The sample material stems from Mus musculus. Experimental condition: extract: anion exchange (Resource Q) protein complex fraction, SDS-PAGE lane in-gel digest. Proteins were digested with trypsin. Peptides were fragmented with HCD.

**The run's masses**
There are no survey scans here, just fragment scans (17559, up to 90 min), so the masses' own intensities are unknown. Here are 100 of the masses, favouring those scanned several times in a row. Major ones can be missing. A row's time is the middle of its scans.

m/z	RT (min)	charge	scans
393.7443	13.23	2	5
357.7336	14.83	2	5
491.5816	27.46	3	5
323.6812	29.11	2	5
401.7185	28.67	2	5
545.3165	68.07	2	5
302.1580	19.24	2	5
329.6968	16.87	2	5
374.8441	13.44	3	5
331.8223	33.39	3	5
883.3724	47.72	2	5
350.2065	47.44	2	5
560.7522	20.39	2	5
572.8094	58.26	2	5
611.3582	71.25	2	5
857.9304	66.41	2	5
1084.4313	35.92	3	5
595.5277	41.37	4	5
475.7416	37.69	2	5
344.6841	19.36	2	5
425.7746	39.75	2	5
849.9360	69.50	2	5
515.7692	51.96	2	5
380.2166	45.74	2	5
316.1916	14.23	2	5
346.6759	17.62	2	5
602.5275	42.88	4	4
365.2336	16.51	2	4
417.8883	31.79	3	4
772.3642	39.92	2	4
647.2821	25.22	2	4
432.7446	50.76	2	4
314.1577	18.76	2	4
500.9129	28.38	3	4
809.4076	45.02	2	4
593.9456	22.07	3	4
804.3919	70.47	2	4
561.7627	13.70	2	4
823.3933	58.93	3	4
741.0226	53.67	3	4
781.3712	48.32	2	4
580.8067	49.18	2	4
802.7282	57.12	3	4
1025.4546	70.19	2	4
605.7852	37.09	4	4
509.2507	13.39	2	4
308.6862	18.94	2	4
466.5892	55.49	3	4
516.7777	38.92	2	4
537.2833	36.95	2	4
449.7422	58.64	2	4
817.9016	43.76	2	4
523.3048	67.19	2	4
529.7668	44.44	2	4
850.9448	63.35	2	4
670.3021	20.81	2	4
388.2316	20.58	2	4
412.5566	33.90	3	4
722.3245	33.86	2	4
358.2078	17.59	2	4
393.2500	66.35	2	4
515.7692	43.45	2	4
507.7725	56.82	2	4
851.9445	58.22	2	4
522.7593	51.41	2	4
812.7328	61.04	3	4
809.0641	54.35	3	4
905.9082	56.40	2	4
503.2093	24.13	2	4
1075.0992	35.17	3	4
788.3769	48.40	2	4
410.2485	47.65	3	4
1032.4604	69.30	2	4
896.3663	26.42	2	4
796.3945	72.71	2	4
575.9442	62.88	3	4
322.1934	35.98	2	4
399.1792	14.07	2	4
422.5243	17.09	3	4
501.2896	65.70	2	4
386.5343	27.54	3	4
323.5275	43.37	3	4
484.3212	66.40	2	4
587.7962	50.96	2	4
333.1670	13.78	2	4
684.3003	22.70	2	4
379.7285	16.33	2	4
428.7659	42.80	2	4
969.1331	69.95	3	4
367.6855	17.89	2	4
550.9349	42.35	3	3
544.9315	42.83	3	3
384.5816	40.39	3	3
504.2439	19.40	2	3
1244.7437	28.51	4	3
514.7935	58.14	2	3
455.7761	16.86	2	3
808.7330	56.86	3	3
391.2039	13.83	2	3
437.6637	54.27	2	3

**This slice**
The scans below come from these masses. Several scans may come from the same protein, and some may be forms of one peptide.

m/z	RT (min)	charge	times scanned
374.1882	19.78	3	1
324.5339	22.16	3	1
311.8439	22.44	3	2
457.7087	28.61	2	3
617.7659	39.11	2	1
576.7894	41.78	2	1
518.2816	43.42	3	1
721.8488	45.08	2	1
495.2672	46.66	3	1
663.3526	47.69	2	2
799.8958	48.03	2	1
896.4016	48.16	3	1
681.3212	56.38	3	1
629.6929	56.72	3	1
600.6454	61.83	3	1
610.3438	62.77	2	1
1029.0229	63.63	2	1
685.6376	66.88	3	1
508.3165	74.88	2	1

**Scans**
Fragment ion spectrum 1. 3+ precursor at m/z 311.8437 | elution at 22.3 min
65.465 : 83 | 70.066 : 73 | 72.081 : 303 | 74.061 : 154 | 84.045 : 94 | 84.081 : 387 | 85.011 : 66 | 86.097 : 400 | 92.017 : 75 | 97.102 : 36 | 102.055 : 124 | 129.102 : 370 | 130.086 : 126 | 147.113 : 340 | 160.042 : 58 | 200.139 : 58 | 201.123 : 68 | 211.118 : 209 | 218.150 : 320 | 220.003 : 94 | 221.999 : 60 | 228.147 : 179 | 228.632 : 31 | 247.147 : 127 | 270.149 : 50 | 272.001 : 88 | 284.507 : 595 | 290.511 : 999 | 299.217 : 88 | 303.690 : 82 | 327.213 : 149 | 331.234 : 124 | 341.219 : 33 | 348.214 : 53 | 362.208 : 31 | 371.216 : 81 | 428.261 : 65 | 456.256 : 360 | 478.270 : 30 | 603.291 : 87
Ion assignments: parent-CH4SO+++ = 290.511, imm. L/I = 86.097, imm. K-NH3 = 84.081, y1-H2O = 129.102, b4 = 456.256, y1 = 147.113, y2 = 218.150, imm. V = 72.081, b2-NH3 = 211.118, b2 = 228.147, y1++ = 74.061, b3 = 327.213, y1-NH3 = 130.086, imm. E = 102.055, y3 = 331.234, imm. E-H2O = 84.045, a3 = 299.217, b5 = 603.291, y2-NH3 = 201.123, a4 = 428.261, y2-H2O = 200.139, b4++ = 228.632, y4 = 478.270
Best match: ARVEM[Oxidation]LAK (firm)
From: Isoform B1e16 of Troponin T, fast skeletal muscle (Tnnt3, Q9QZ47-7)

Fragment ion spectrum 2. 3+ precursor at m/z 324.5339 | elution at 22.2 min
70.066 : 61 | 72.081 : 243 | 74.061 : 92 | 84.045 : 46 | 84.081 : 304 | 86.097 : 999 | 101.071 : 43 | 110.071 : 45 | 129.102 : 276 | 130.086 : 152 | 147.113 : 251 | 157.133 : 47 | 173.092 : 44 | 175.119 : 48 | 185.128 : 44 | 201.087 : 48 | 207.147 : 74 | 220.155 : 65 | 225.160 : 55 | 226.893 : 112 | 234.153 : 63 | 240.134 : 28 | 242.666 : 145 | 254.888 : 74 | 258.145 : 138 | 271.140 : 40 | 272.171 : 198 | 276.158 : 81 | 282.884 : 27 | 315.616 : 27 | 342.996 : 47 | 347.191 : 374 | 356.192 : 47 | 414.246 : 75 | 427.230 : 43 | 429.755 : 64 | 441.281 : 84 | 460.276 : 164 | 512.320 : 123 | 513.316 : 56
Ion assignments: imm. L/I = 86.097, y3 = 347.191, imm. K-NH3 = 84.081, y1-H2O = 129.102, y1 = 147.113, y4 = 460.276, y1-NH3 = 130.086, y2-H2O = 258.145, b5 = 512.320, y1++ = 74.061, b4 = 441.281, y2 = 276.158, y8++ = 429.755, b2-NH3 = 225.160, internal AE = 201.087, internal AI-CO = 157.133, imm. E-H2O = 84.045, internal AI = 185.128, internal AE-CO = 173.092, imm. Q = 101.071, internal QAA = 271.140
Best match: LKQAAIAEK (firm)
From: Myomesin-1 (Myom1, Q62234)

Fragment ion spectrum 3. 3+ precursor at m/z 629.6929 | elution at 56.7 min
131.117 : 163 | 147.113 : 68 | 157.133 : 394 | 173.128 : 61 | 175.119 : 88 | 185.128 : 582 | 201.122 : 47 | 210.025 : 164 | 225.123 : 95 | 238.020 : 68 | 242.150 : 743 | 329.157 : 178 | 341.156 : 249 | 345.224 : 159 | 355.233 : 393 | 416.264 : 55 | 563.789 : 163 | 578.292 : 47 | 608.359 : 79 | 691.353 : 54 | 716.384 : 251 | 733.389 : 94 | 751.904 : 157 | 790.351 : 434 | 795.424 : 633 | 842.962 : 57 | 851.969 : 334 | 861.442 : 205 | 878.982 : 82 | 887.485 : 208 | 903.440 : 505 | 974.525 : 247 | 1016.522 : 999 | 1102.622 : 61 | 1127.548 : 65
Ion assignments: internal IQ = 242.150, y15++ = 795.424, b2 = 185.128, a2 = 157.133, y16++ = 851.969, y13++ = 716.384, y9 = 974.525, y17++ = 887.485, y8 = 861.442, y3 = 345.224, y14++ = 751.904, y7 = 733.389, y1 = 175.119, y17-NH3++ = 878.982, y11++ = 608.359, internal LS-CO = 173.128, y10 = 1102.622, y16-H2O++ = 842.962, internal LS = 201.122
Best match: IALSATDLKIQSTAEGIR (good)
From: Myomesin-1 (Myom1, Q62234)

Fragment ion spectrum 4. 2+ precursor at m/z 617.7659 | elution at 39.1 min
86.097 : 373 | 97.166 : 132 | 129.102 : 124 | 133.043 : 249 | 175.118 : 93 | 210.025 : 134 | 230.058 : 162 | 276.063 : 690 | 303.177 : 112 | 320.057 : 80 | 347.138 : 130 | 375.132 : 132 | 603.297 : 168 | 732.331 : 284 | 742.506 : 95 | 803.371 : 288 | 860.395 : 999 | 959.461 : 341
Ion assignments: y7 = 860.395, b2 = 276.063, y8 = 959.461, y6 = 803.371, y5 = 732.331, a1 = 133.043, y4 = 603.297, b3 = 375.132, a3 = 347.138, y2 = 303.177, y1 = 175.118
Best match: C[Carbamidomethyl]DVGAENWQR (firm)
From: Myomesin-1 (Myom1, Q62234)

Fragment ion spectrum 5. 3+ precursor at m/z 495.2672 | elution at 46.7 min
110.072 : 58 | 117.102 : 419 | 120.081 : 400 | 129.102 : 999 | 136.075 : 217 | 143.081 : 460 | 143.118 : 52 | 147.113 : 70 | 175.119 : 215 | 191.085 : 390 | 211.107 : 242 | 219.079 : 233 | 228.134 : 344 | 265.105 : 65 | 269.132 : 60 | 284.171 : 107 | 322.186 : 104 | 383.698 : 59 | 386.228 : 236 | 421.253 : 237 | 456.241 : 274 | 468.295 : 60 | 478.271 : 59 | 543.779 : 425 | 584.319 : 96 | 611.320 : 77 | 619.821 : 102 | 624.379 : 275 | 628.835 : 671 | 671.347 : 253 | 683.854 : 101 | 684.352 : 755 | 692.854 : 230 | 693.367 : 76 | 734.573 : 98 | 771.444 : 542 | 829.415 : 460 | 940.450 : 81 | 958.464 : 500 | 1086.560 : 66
Ion assignments: y12-NH3++ = 684.352, y11++ = 628.835, y8 = 958.464, y7 = 829.415, y9++ = 543.779, imm. F = 120.081, b2 = 228.134, y5 = 671.347, b2-NH3 = 211.107, y3 = 421.253, y12++ = 692.854, imm. Y = 136.075, y1 = 175.119, y2 = 322.186, y11-H2O++ = 619.821, y12-H2O++ = 683.854, y4 = 584.319, y8-H2O = 940.450, y9 = 1086.560
Best match: VQGLKEGTSYVFR (firm)
From: Myomesin-1 (Myom1, Q62234)

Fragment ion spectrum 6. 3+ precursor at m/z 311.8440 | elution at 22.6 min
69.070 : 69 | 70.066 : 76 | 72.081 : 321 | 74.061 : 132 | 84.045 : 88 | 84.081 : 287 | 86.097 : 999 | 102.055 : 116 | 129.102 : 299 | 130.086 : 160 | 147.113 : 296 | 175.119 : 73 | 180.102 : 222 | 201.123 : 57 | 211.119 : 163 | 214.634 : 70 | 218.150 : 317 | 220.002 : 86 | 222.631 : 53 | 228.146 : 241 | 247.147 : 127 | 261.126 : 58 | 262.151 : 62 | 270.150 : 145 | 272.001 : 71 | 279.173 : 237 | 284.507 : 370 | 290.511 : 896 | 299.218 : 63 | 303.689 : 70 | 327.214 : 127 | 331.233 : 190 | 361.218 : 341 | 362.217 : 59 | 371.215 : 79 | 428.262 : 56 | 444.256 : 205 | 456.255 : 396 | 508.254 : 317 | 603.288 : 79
Same precursor as scan 1 and at about the same time. The peaks in common include scan 1's b2, b3, b4, b5, y1, y1++, y2 and y3.
Ion assignments: imm. L/I = 86.097, parent-CH4SO+++ = 290.511, b4 = 456.255, imm. V = 72.081, y2 = 218.150, y1-H2O = 129.102, y1 = 147.113, imm. K-NH3 = 84.081, b2 = 228.146, y3 = 331.233, b2-NH3 = 211.119, y1-NH3 = 130.086, y1++ = 74.061, b3 = 327.214, imm. E = 102.055, imm. E-H2O = 84.045, b5 = 603.288, a3 = 299.218, internal M[Oxidation]L = 261.126, y2-NH3 = 201.123, a4 = 428.262
Best match: ARVEM[Oxidation]LAK (firm)
From: Isoform B1e16 of Troponin T, fast skeletal muscle (Tnnt3, Q9QZ47-7)

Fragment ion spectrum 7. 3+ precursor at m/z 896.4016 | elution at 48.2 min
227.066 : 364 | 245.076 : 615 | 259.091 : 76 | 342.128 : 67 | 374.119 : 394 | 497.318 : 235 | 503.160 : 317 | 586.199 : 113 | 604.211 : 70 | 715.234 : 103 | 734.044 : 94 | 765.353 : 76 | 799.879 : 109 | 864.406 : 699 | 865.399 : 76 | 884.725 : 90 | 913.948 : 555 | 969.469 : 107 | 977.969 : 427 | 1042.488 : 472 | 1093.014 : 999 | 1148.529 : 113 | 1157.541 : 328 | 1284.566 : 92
Ion assignments: y18++ = 1093.014, y14++ = 864.406, b2 = 245.076, y15++ = 913.948, y17++ = 1042.488, y16++ = 977.969, b3 = 374.119, b2-H2O = 227.066, y19++ = 1157.541, b4 = 503.160, y4 = 497.318, y19-H2O++ = 1148.529, b5-H2O = 586.199, y13++ = 799.879, b6-H2O = 715.234, internal EE = 259.091, b5 = 604.211
Best match: [Acetyl]-SDEETEQVEEEAQEEEEKPRPK (good)
From: a variant or close relative of Isoform B1e16 of Troponin T, fast skeletal muscle (Tnnt3, Q9QZ47-7)

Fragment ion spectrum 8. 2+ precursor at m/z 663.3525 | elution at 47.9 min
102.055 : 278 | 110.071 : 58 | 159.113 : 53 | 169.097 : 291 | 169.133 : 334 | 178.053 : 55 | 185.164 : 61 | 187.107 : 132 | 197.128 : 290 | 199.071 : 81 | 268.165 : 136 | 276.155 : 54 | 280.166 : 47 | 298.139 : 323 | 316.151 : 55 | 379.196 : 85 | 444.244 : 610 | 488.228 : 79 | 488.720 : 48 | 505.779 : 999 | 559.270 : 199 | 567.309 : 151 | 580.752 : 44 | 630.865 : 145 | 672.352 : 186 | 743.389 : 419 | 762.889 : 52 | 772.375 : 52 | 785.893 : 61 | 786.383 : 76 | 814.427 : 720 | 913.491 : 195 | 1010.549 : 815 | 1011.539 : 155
Ion assignments: y10++ = 505.779, y10 = 1010.549, y8 = 814.427, y4 = 444.244, y7 = 743.389, internal PV-CO = 169.133, b3-H2O = 298.139, b2-H2O = 169.097, internal PV = 197.128, imm. E = 102.055, y5 = 559.270, y9 = 913.491, y6 = 672.352, internal PVAALD = 567.309, internal PVA = 268.165, b2 = 187.107, b3 = 316.151, y2 = 276.155, a2 = 159.113
Best match: VSEPVAALDPAEK (firm)
From: Myomesin-1 (Myom1, Q62234)

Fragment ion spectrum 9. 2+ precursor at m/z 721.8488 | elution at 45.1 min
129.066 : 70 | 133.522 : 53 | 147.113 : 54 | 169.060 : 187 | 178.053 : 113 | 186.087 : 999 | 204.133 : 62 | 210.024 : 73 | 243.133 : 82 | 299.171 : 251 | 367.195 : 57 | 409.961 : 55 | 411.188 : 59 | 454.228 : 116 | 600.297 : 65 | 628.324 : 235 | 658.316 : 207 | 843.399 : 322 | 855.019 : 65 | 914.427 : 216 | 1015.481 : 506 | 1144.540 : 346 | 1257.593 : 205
Ion assignments: b2 = 186.087, y10 = 1015.481, y8 = 843.399, b3 = 299.171, y9 = 914.427, y6 = 658.316, y12 = 1257.593, b2-NH3 = 169.060, y4 = 454.228, internal LE = 243.133, internal AG = 129.066, b6 = 600.297, y2 = 204.133, b4-NH3 = 411.188, y3 = 367.195, y1 = 147.113
Best match: GQLETAGQGFSYGK (firm)
From: Myozenin-1 (Myoz1, Q9JK37)

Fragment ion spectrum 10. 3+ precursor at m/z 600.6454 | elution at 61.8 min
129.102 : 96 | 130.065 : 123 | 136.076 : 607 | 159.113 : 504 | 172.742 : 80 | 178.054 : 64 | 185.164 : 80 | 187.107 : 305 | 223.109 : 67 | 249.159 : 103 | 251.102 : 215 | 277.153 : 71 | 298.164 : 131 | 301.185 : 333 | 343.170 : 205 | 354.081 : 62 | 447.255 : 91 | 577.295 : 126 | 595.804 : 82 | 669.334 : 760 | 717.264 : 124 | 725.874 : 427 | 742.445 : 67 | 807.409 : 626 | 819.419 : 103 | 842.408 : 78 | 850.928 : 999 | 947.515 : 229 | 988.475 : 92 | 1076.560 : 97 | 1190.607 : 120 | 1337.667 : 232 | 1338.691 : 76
Ion assignments: y14++ = 850.928, y11++ = 669.334, y13++ = 807.409, imm. Y = 136.076, a2 = 159.113, y12++ = 725.874, y3 = 301.185, b2 = 187.107, y11 = 1337.667, y8 = 947.515, internal SY = 251.102, y5 = 577.295, y10 = 1190.607, internal YI-CO = 249.159, y7 = 819.419, y9 = 1076.560, y1-H2O = 129.102, y10++ = 595.804, y14-NH3++ = 842.408, internal YI = 277.153
Best match: VSYIFNEKEIFEGPK (firm)
From: Myomesin-1 (Myom1, Q62234)

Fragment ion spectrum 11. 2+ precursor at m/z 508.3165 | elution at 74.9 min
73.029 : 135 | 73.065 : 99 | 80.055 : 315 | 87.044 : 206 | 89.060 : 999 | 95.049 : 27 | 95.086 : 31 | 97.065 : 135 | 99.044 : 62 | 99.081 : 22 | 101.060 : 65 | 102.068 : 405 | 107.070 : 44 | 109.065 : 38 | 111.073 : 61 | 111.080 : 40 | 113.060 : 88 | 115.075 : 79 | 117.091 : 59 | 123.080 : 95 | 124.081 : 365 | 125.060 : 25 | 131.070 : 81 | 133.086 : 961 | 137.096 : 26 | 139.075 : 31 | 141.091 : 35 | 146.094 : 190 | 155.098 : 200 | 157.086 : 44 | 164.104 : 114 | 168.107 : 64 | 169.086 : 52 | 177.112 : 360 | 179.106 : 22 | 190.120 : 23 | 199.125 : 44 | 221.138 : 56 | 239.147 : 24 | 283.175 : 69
Ion assignments: no ion series assigned
Best match: unassigned

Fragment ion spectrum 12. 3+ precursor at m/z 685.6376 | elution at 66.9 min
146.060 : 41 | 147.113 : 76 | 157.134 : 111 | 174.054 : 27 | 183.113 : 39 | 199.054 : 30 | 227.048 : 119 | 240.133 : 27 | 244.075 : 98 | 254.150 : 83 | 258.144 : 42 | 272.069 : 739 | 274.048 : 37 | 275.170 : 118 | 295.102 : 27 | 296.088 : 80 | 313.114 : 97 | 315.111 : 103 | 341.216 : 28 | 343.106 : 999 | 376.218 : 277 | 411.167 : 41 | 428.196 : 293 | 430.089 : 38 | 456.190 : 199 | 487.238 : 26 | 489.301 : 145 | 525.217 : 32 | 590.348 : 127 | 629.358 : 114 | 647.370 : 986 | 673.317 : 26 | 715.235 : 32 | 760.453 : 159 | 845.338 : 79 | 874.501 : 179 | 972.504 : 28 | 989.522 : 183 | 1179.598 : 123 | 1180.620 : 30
Ion assignments: no ion series assigned
Best match: no reliable match

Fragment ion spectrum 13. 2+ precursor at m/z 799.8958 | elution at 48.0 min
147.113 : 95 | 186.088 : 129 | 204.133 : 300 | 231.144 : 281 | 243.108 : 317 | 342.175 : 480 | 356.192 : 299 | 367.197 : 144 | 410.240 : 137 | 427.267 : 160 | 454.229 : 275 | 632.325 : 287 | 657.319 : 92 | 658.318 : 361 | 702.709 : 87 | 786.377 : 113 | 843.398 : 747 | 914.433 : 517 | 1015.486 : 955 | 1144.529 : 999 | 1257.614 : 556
Against scan 9, the neutral mass is about 156.09 Da heavier. Recurring here: scan 9's y2, y3, y4, y6, y8, y9, y10 and y12. Shifted by that mass: that scan's b2 to 342.175 (b4 here).
Ion assignments: y11 = 1144.529, y10 = 1015.486, y8 = 843.398, y12 = 1257.614, y9 = 914.433, b4 = 342.175, y6 = 658.318, internal GGQ = 243.108, y2 = 204.133, internal GGQL = 356.192, y4 = 454.229, y3 = 367.197, internal GQ = 186.088, y7 = 786.377, y1 = 147.113
Best match: VGGQLETAGQGFSYGK (firm)
From: Myozenin-1 (Myoz1, Q9JK37)

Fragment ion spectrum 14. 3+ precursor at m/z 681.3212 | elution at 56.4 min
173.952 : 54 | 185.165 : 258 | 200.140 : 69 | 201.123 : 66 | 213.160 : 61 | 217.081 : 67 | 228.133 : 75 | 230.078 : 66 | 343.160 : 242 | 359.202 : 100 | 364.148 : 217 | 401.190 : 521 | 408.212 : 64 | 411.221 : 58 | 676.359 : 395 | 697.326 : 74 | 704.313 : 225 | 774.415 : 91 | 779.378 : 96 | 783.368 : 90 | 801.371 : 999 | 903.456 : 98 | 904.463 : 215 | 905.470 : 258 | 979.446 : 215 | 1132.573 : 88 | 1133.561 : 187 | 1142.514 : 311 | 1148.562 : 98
Ion assignments: y7 = 801.371, y7++ = 401.190, b9 = 1142.514, y6 = 704.313, b3 = 364.148, b8 = 979.446, y3 = 359.202, y7-H2O = 783.368, y12++ = 697.326, b2 = 217.081
Best match: SEFVWSKDYVPTEDSPR (firm)
From: Myomesin-1 (Myom1, Q62234)

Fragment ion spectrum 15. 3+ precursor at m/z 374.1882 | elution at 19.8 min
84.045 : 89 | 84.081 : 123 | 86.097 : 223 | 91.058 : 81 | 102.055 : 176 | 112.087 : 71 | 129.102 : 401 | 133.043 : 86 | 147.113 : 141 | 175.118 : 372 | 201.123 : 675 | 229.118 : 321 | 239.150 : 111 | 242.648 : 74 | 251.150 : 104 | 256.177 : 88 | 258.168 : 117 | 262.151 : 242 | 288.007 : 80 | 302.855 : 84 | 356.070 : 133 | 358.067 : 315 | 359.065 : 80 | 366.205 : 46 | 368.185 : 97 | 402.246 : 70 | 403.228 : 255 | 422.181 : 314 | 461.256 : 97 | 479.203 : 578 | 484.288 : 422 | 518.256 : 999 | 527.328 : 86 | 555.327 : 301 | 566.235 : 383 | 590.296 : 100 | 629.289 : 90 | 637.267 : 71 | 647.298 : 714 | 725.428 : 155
Ion assignments: y4 = 479.203, b4 = 484.288, y5 = 566.235, y1 = 175.118, y3 = 422.181, b5 = 555.327, y2 = 262.151, imm. E = 102.055, b2-NH3 = 239.150, parent-H2O+++ = 368.185, imm. E-H2O = 84.045, b2 = 256.177, a5 = 527.328, imm. C(cam) = 133.043, b4++ = 242.648, imm. R-NH3 = 112.087, y6 = 637.267
Best match: VRVEASGC[Carbamidomethyl]SR (firm)
From: Obscurin (Obscn, A2AAJ9)

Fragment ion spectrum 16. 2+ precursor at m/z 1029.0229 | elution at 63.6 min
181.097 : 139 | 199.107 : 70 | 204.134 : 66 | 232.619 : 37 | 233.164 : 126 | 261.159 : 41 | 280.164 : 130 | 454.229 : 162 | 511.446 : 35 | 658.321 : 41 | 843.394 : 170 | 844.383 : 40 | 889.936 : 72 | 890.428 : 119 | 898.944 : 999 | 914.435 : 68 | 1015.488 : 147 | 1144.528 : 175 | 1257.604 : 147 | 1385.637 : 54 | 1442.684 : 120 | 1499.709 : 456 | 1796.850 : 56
Relative to scan 13, this peptide measures about 458.25 Da heavier. Recurring here: that scan's y2, y4, y6, y8, y9, y10, y11 and y12.
Ion assignments: y18++ = 898.944, y15 = 1499.709, y11 = 1144.528, y8 = 843.394, y4 = 454.229, y12 = 1257.604, y10 = 1015.488, internal PT-H2O = 181.097, a2 = 233.164, y14 = 1442.684, y18-NH3++ = 890.428, y18-H2O++ = 889.936, internal PT = 199.107, y9 = 914.435, y2 = 204.134, y18 = 1796.850, y6 = 658.321, b2 = 261.159
Best match: FLPTVGGQLETAGQGFSYGK (firm)
From: Myozenin-1 (Myoz1, Q9JK37)

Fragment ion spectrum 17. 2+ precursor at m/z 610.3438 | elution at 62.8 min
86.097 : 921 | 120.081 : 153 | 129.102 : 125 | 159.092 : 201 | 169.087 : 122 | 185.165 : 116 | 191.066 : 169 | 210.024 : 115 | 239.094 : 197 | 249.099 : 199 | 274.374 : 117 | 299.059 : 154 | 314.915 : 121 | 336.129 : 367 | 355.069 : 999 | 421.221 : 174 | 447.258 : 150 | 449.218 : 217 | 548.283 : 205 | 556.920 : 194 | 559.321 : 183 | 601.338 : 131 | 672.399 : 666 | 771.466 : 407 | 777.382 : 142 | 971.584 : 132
Ion assignments: imm. L/I = 86.097, y6 = 672.399, y7 = 771.466, b3 = 336.129, b4 = 449.218, b5 = 548.283, b2 = 249.099, y5 = 559.321, a4 = 421.221, y9 = 971.584, parent-H2O++ = 601.338
Best match: [Gln->pyro-Glu]-QHSLVLLDVGR (firm)
From: Obscurin (Obscn, A2AAJ9)

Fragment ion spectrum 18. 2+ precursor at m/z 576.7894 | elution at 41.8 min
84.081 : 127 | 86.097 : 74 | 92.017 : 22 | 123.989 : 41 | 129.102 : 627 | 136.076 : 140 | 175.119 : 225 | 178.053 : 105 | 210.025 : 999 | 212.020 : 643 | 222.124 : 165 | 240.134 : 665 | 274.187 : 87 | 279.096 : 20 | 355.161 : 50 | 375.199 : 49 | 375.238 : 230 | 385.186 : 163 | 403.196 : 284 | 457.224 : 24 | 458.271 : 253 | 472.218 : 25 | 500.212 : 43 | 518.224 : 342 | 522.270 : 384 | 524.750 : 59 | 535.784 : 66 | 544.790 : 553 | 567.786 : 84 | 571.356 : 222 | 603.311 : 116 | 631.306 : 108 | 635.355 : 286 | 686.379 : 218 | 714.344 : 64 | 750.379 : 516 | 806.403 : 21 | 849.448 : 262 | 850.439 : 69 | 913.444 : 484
Ion assignments: b2 = 240.134, parent-CH4SO++ = 544.790, y6 = 750.379, y7 = 913.444, y4 = 522.270, b4 = 518.224, y5 = 635.355, b3 = 403.196, y7-CH4SO = 849.448, y4-CH4SO = 458.271, y3 = 375.238, y1 = 175.119, y5-CH4SO = 571.356, y6-CH4SO = 686.379, b2-H2O = 222.124, b3-H2O = 385.186, imm. Y = 136.076, imm. K-NH3 = 84.081, a5 = 603.311, b5 = 631.306, y2 = 274.187, parent-H2O++ = 567.786, imm. L/I = 86.097, b6-CH4SO = 714.344, a3 = 375.199, b4-H2O = 500.212, y7++ = 457.224, internal YD = 279.096
Best match: [Gln->pyro-Glu]-QKYDIM[Oxidation]TVR (firm)
From: Isoform B1e16 of Troponin T, fast skeletal muscle (Tnnt3, Q9QZ47-7)

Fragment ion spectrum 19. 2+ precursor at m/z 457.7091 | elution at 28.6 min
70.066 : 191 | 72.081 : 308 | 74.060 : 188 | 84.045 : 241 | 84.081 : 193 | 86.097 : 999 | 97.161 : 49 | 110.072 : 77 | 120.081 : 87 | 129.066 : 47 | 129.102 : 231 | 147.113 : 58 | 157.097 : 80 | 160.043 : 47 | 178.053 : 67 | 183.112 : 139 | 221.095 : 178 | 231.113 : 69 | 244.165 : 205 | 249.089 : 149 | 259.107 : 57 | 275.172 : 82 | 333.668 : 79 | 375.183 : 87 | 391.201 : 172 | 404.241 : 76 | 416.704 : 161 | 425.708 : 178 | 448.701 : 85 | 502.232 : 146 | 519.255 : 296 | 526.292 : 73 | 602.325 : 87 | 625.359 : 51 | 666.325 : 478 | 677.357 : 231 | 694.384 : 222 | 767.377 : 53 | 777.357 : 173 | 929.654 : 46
Ion assignments: y5 = 666.325, y4 = 519.255, imm. Q-NH3 = 84.045, y1-H2O = 129.102, y2 = 244.165, imm. K-NH3 = 84.081, imm. P = 70.066, imm. T = 74.060, a2 = 221.095, parent-CH4SO++ = 425.708, y3 = 391.201, b2 = 249.089, y4-NH3 = 502.232, y6-H2O++ = 375.183, imm. F = 120.081, y5-CH4SO = 602.325, parent-H2O++ = 448.701, y5++ = 333.668, y1 = 147.113, y6 = 767.377
Best match: M[Oxidation]TFQM[Oxidation]PK (firm)
From: Myozenin-1 (Myoz1, Q9JK37)

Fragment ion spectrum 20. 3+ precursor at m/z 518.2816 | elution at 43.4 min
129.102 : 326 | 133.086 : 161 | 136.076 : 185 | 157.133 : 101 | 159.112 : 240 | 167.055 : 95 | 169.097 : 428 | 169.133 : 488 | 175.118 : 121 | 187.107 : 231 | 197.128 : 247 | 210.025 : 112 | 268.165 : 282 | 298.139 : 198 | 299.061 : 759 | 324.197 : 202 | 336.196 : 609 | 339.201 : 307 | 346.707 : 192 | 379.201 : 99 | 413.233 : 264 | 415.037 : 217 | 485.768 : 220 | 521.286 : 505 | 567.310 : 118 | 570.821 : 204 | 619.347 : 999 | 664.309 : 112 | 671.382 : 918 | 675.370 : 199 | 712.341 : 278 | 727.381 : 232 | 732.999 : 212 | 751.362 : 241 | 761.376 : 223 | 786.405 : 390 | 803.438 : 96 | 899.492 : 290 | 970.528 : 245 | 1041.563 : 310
Relative to scan 8, the neutral mass is about 227.13 Da heavier. The peaks in common include scan 8's b2. Moved by the same mass: that scan's y4 to 671.382 (y6 here), y5 to 786.405 (y7 here), y6 to 899.492 (y8 here), y7 to 970.528 (y9 here), y8 to 1041.563 (y10 here).
Ion assignments: y12++ = 619.347, y6 = 671.382, y6++ = 336.196, y10++ = 521.286, internal PV-CO = 169.133, b2-H2O = 169.097, y7 = 786.405, y10 = 1041.563, internal PVAA = 339.201, y8 = 899.492, internal PVA = 268.165, y12+++ = 413.233, internal PV = 197.128, y9 = 970.528, a2 = 159.112, y14++ = 727.381, b2 = 187.107, y9++ = 485.768, y11++ = 570.821, b3-H2O = 298.139, y1 = 175.118, internal PVAALD = 567.310
Best match: VSEPVAALDPAEKAR (firm)
From: Myomesin-1 (Myom1, Q62234)

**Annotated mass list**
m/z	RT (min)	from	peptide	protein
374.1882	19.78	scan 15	VRVEASGC[Carbamidomethyl]SR	Obscn
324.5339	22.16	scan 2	LKQAAIAEK	Myom1
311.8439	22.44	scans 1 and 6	ARVEM[Oxidation]LAK	Tnnt3
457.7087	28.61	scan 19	M[Oxidation]TFQM[Oxidation]PK	Myoz1
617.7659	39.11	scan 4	C[Carbamidomethyl]DVGAENWQR	Myom1
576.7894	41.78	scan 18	[Gln->pyro-Glu]-QKYDIM[Oxidation]TVR	Tnnt3
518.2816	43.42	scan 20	VSEPVAALDPAEKAR	Myom1
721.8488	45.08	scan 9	GQLETAGQGFSYGK	Myoz1
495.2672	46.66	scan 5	VQGLKEGTSYVFR	Myom1
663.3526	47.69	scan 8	VSEPVAALDPAEK	Myom1
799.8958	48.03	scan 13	VGGQLETAGQGFSYGK	Myoz1
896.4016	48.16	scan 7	[Acetyl]-SDEETEQVEEEAQEEEEKPRPK	a variant or close relative of Tnnt3
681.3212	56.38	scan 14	SEFVWSKDYVPTEDSPR	Myom1
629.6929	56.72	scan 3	IALSATDLKIQSTAEGIR	Myom1
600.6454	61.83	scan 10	VSYIFNEKEIFEGPK	Myom1
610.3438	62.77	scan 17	[Gln->pyro-Glu]-QHSLVLLDVGR	Obscn
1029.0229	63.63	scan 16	FLPTVGGQLETAGQGFSYGK	Myoz1
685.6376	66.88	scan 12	unlabelled	-
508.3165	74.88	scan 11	unlabelled	-

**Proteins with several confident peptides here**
- Scans 1, 6, 7 and 18: 3 peptides of Isoform B1e16 of Troponin T, fast skeletal muscle (Tnnt3, Q9QZ47-7) or of its close relatives.
- Scans 2, 3, 4, 5, 8, 10, 14 and 20: 8 peptides of Myomesin-1 (Myom1, Q62234). These scans cover residues 578-592, 656-665, 1084-1096, 1149-1165, 1257-1271, 1441-1458 and 1543-1551 of its 1667 residues.
- Scans 9, 13, 16 and 19: 4 peptides of Myozenin-1 (Myoz1, Q9JK37). These scans cover residues 90-109 and 235-241 of its 296 residues.
- Scans 15 and 17: 2 peptides of Obscurin (Obscn, A2AAJ9). These scans cover residues 1461-1470 and 6380-6390 of its 8886 residues.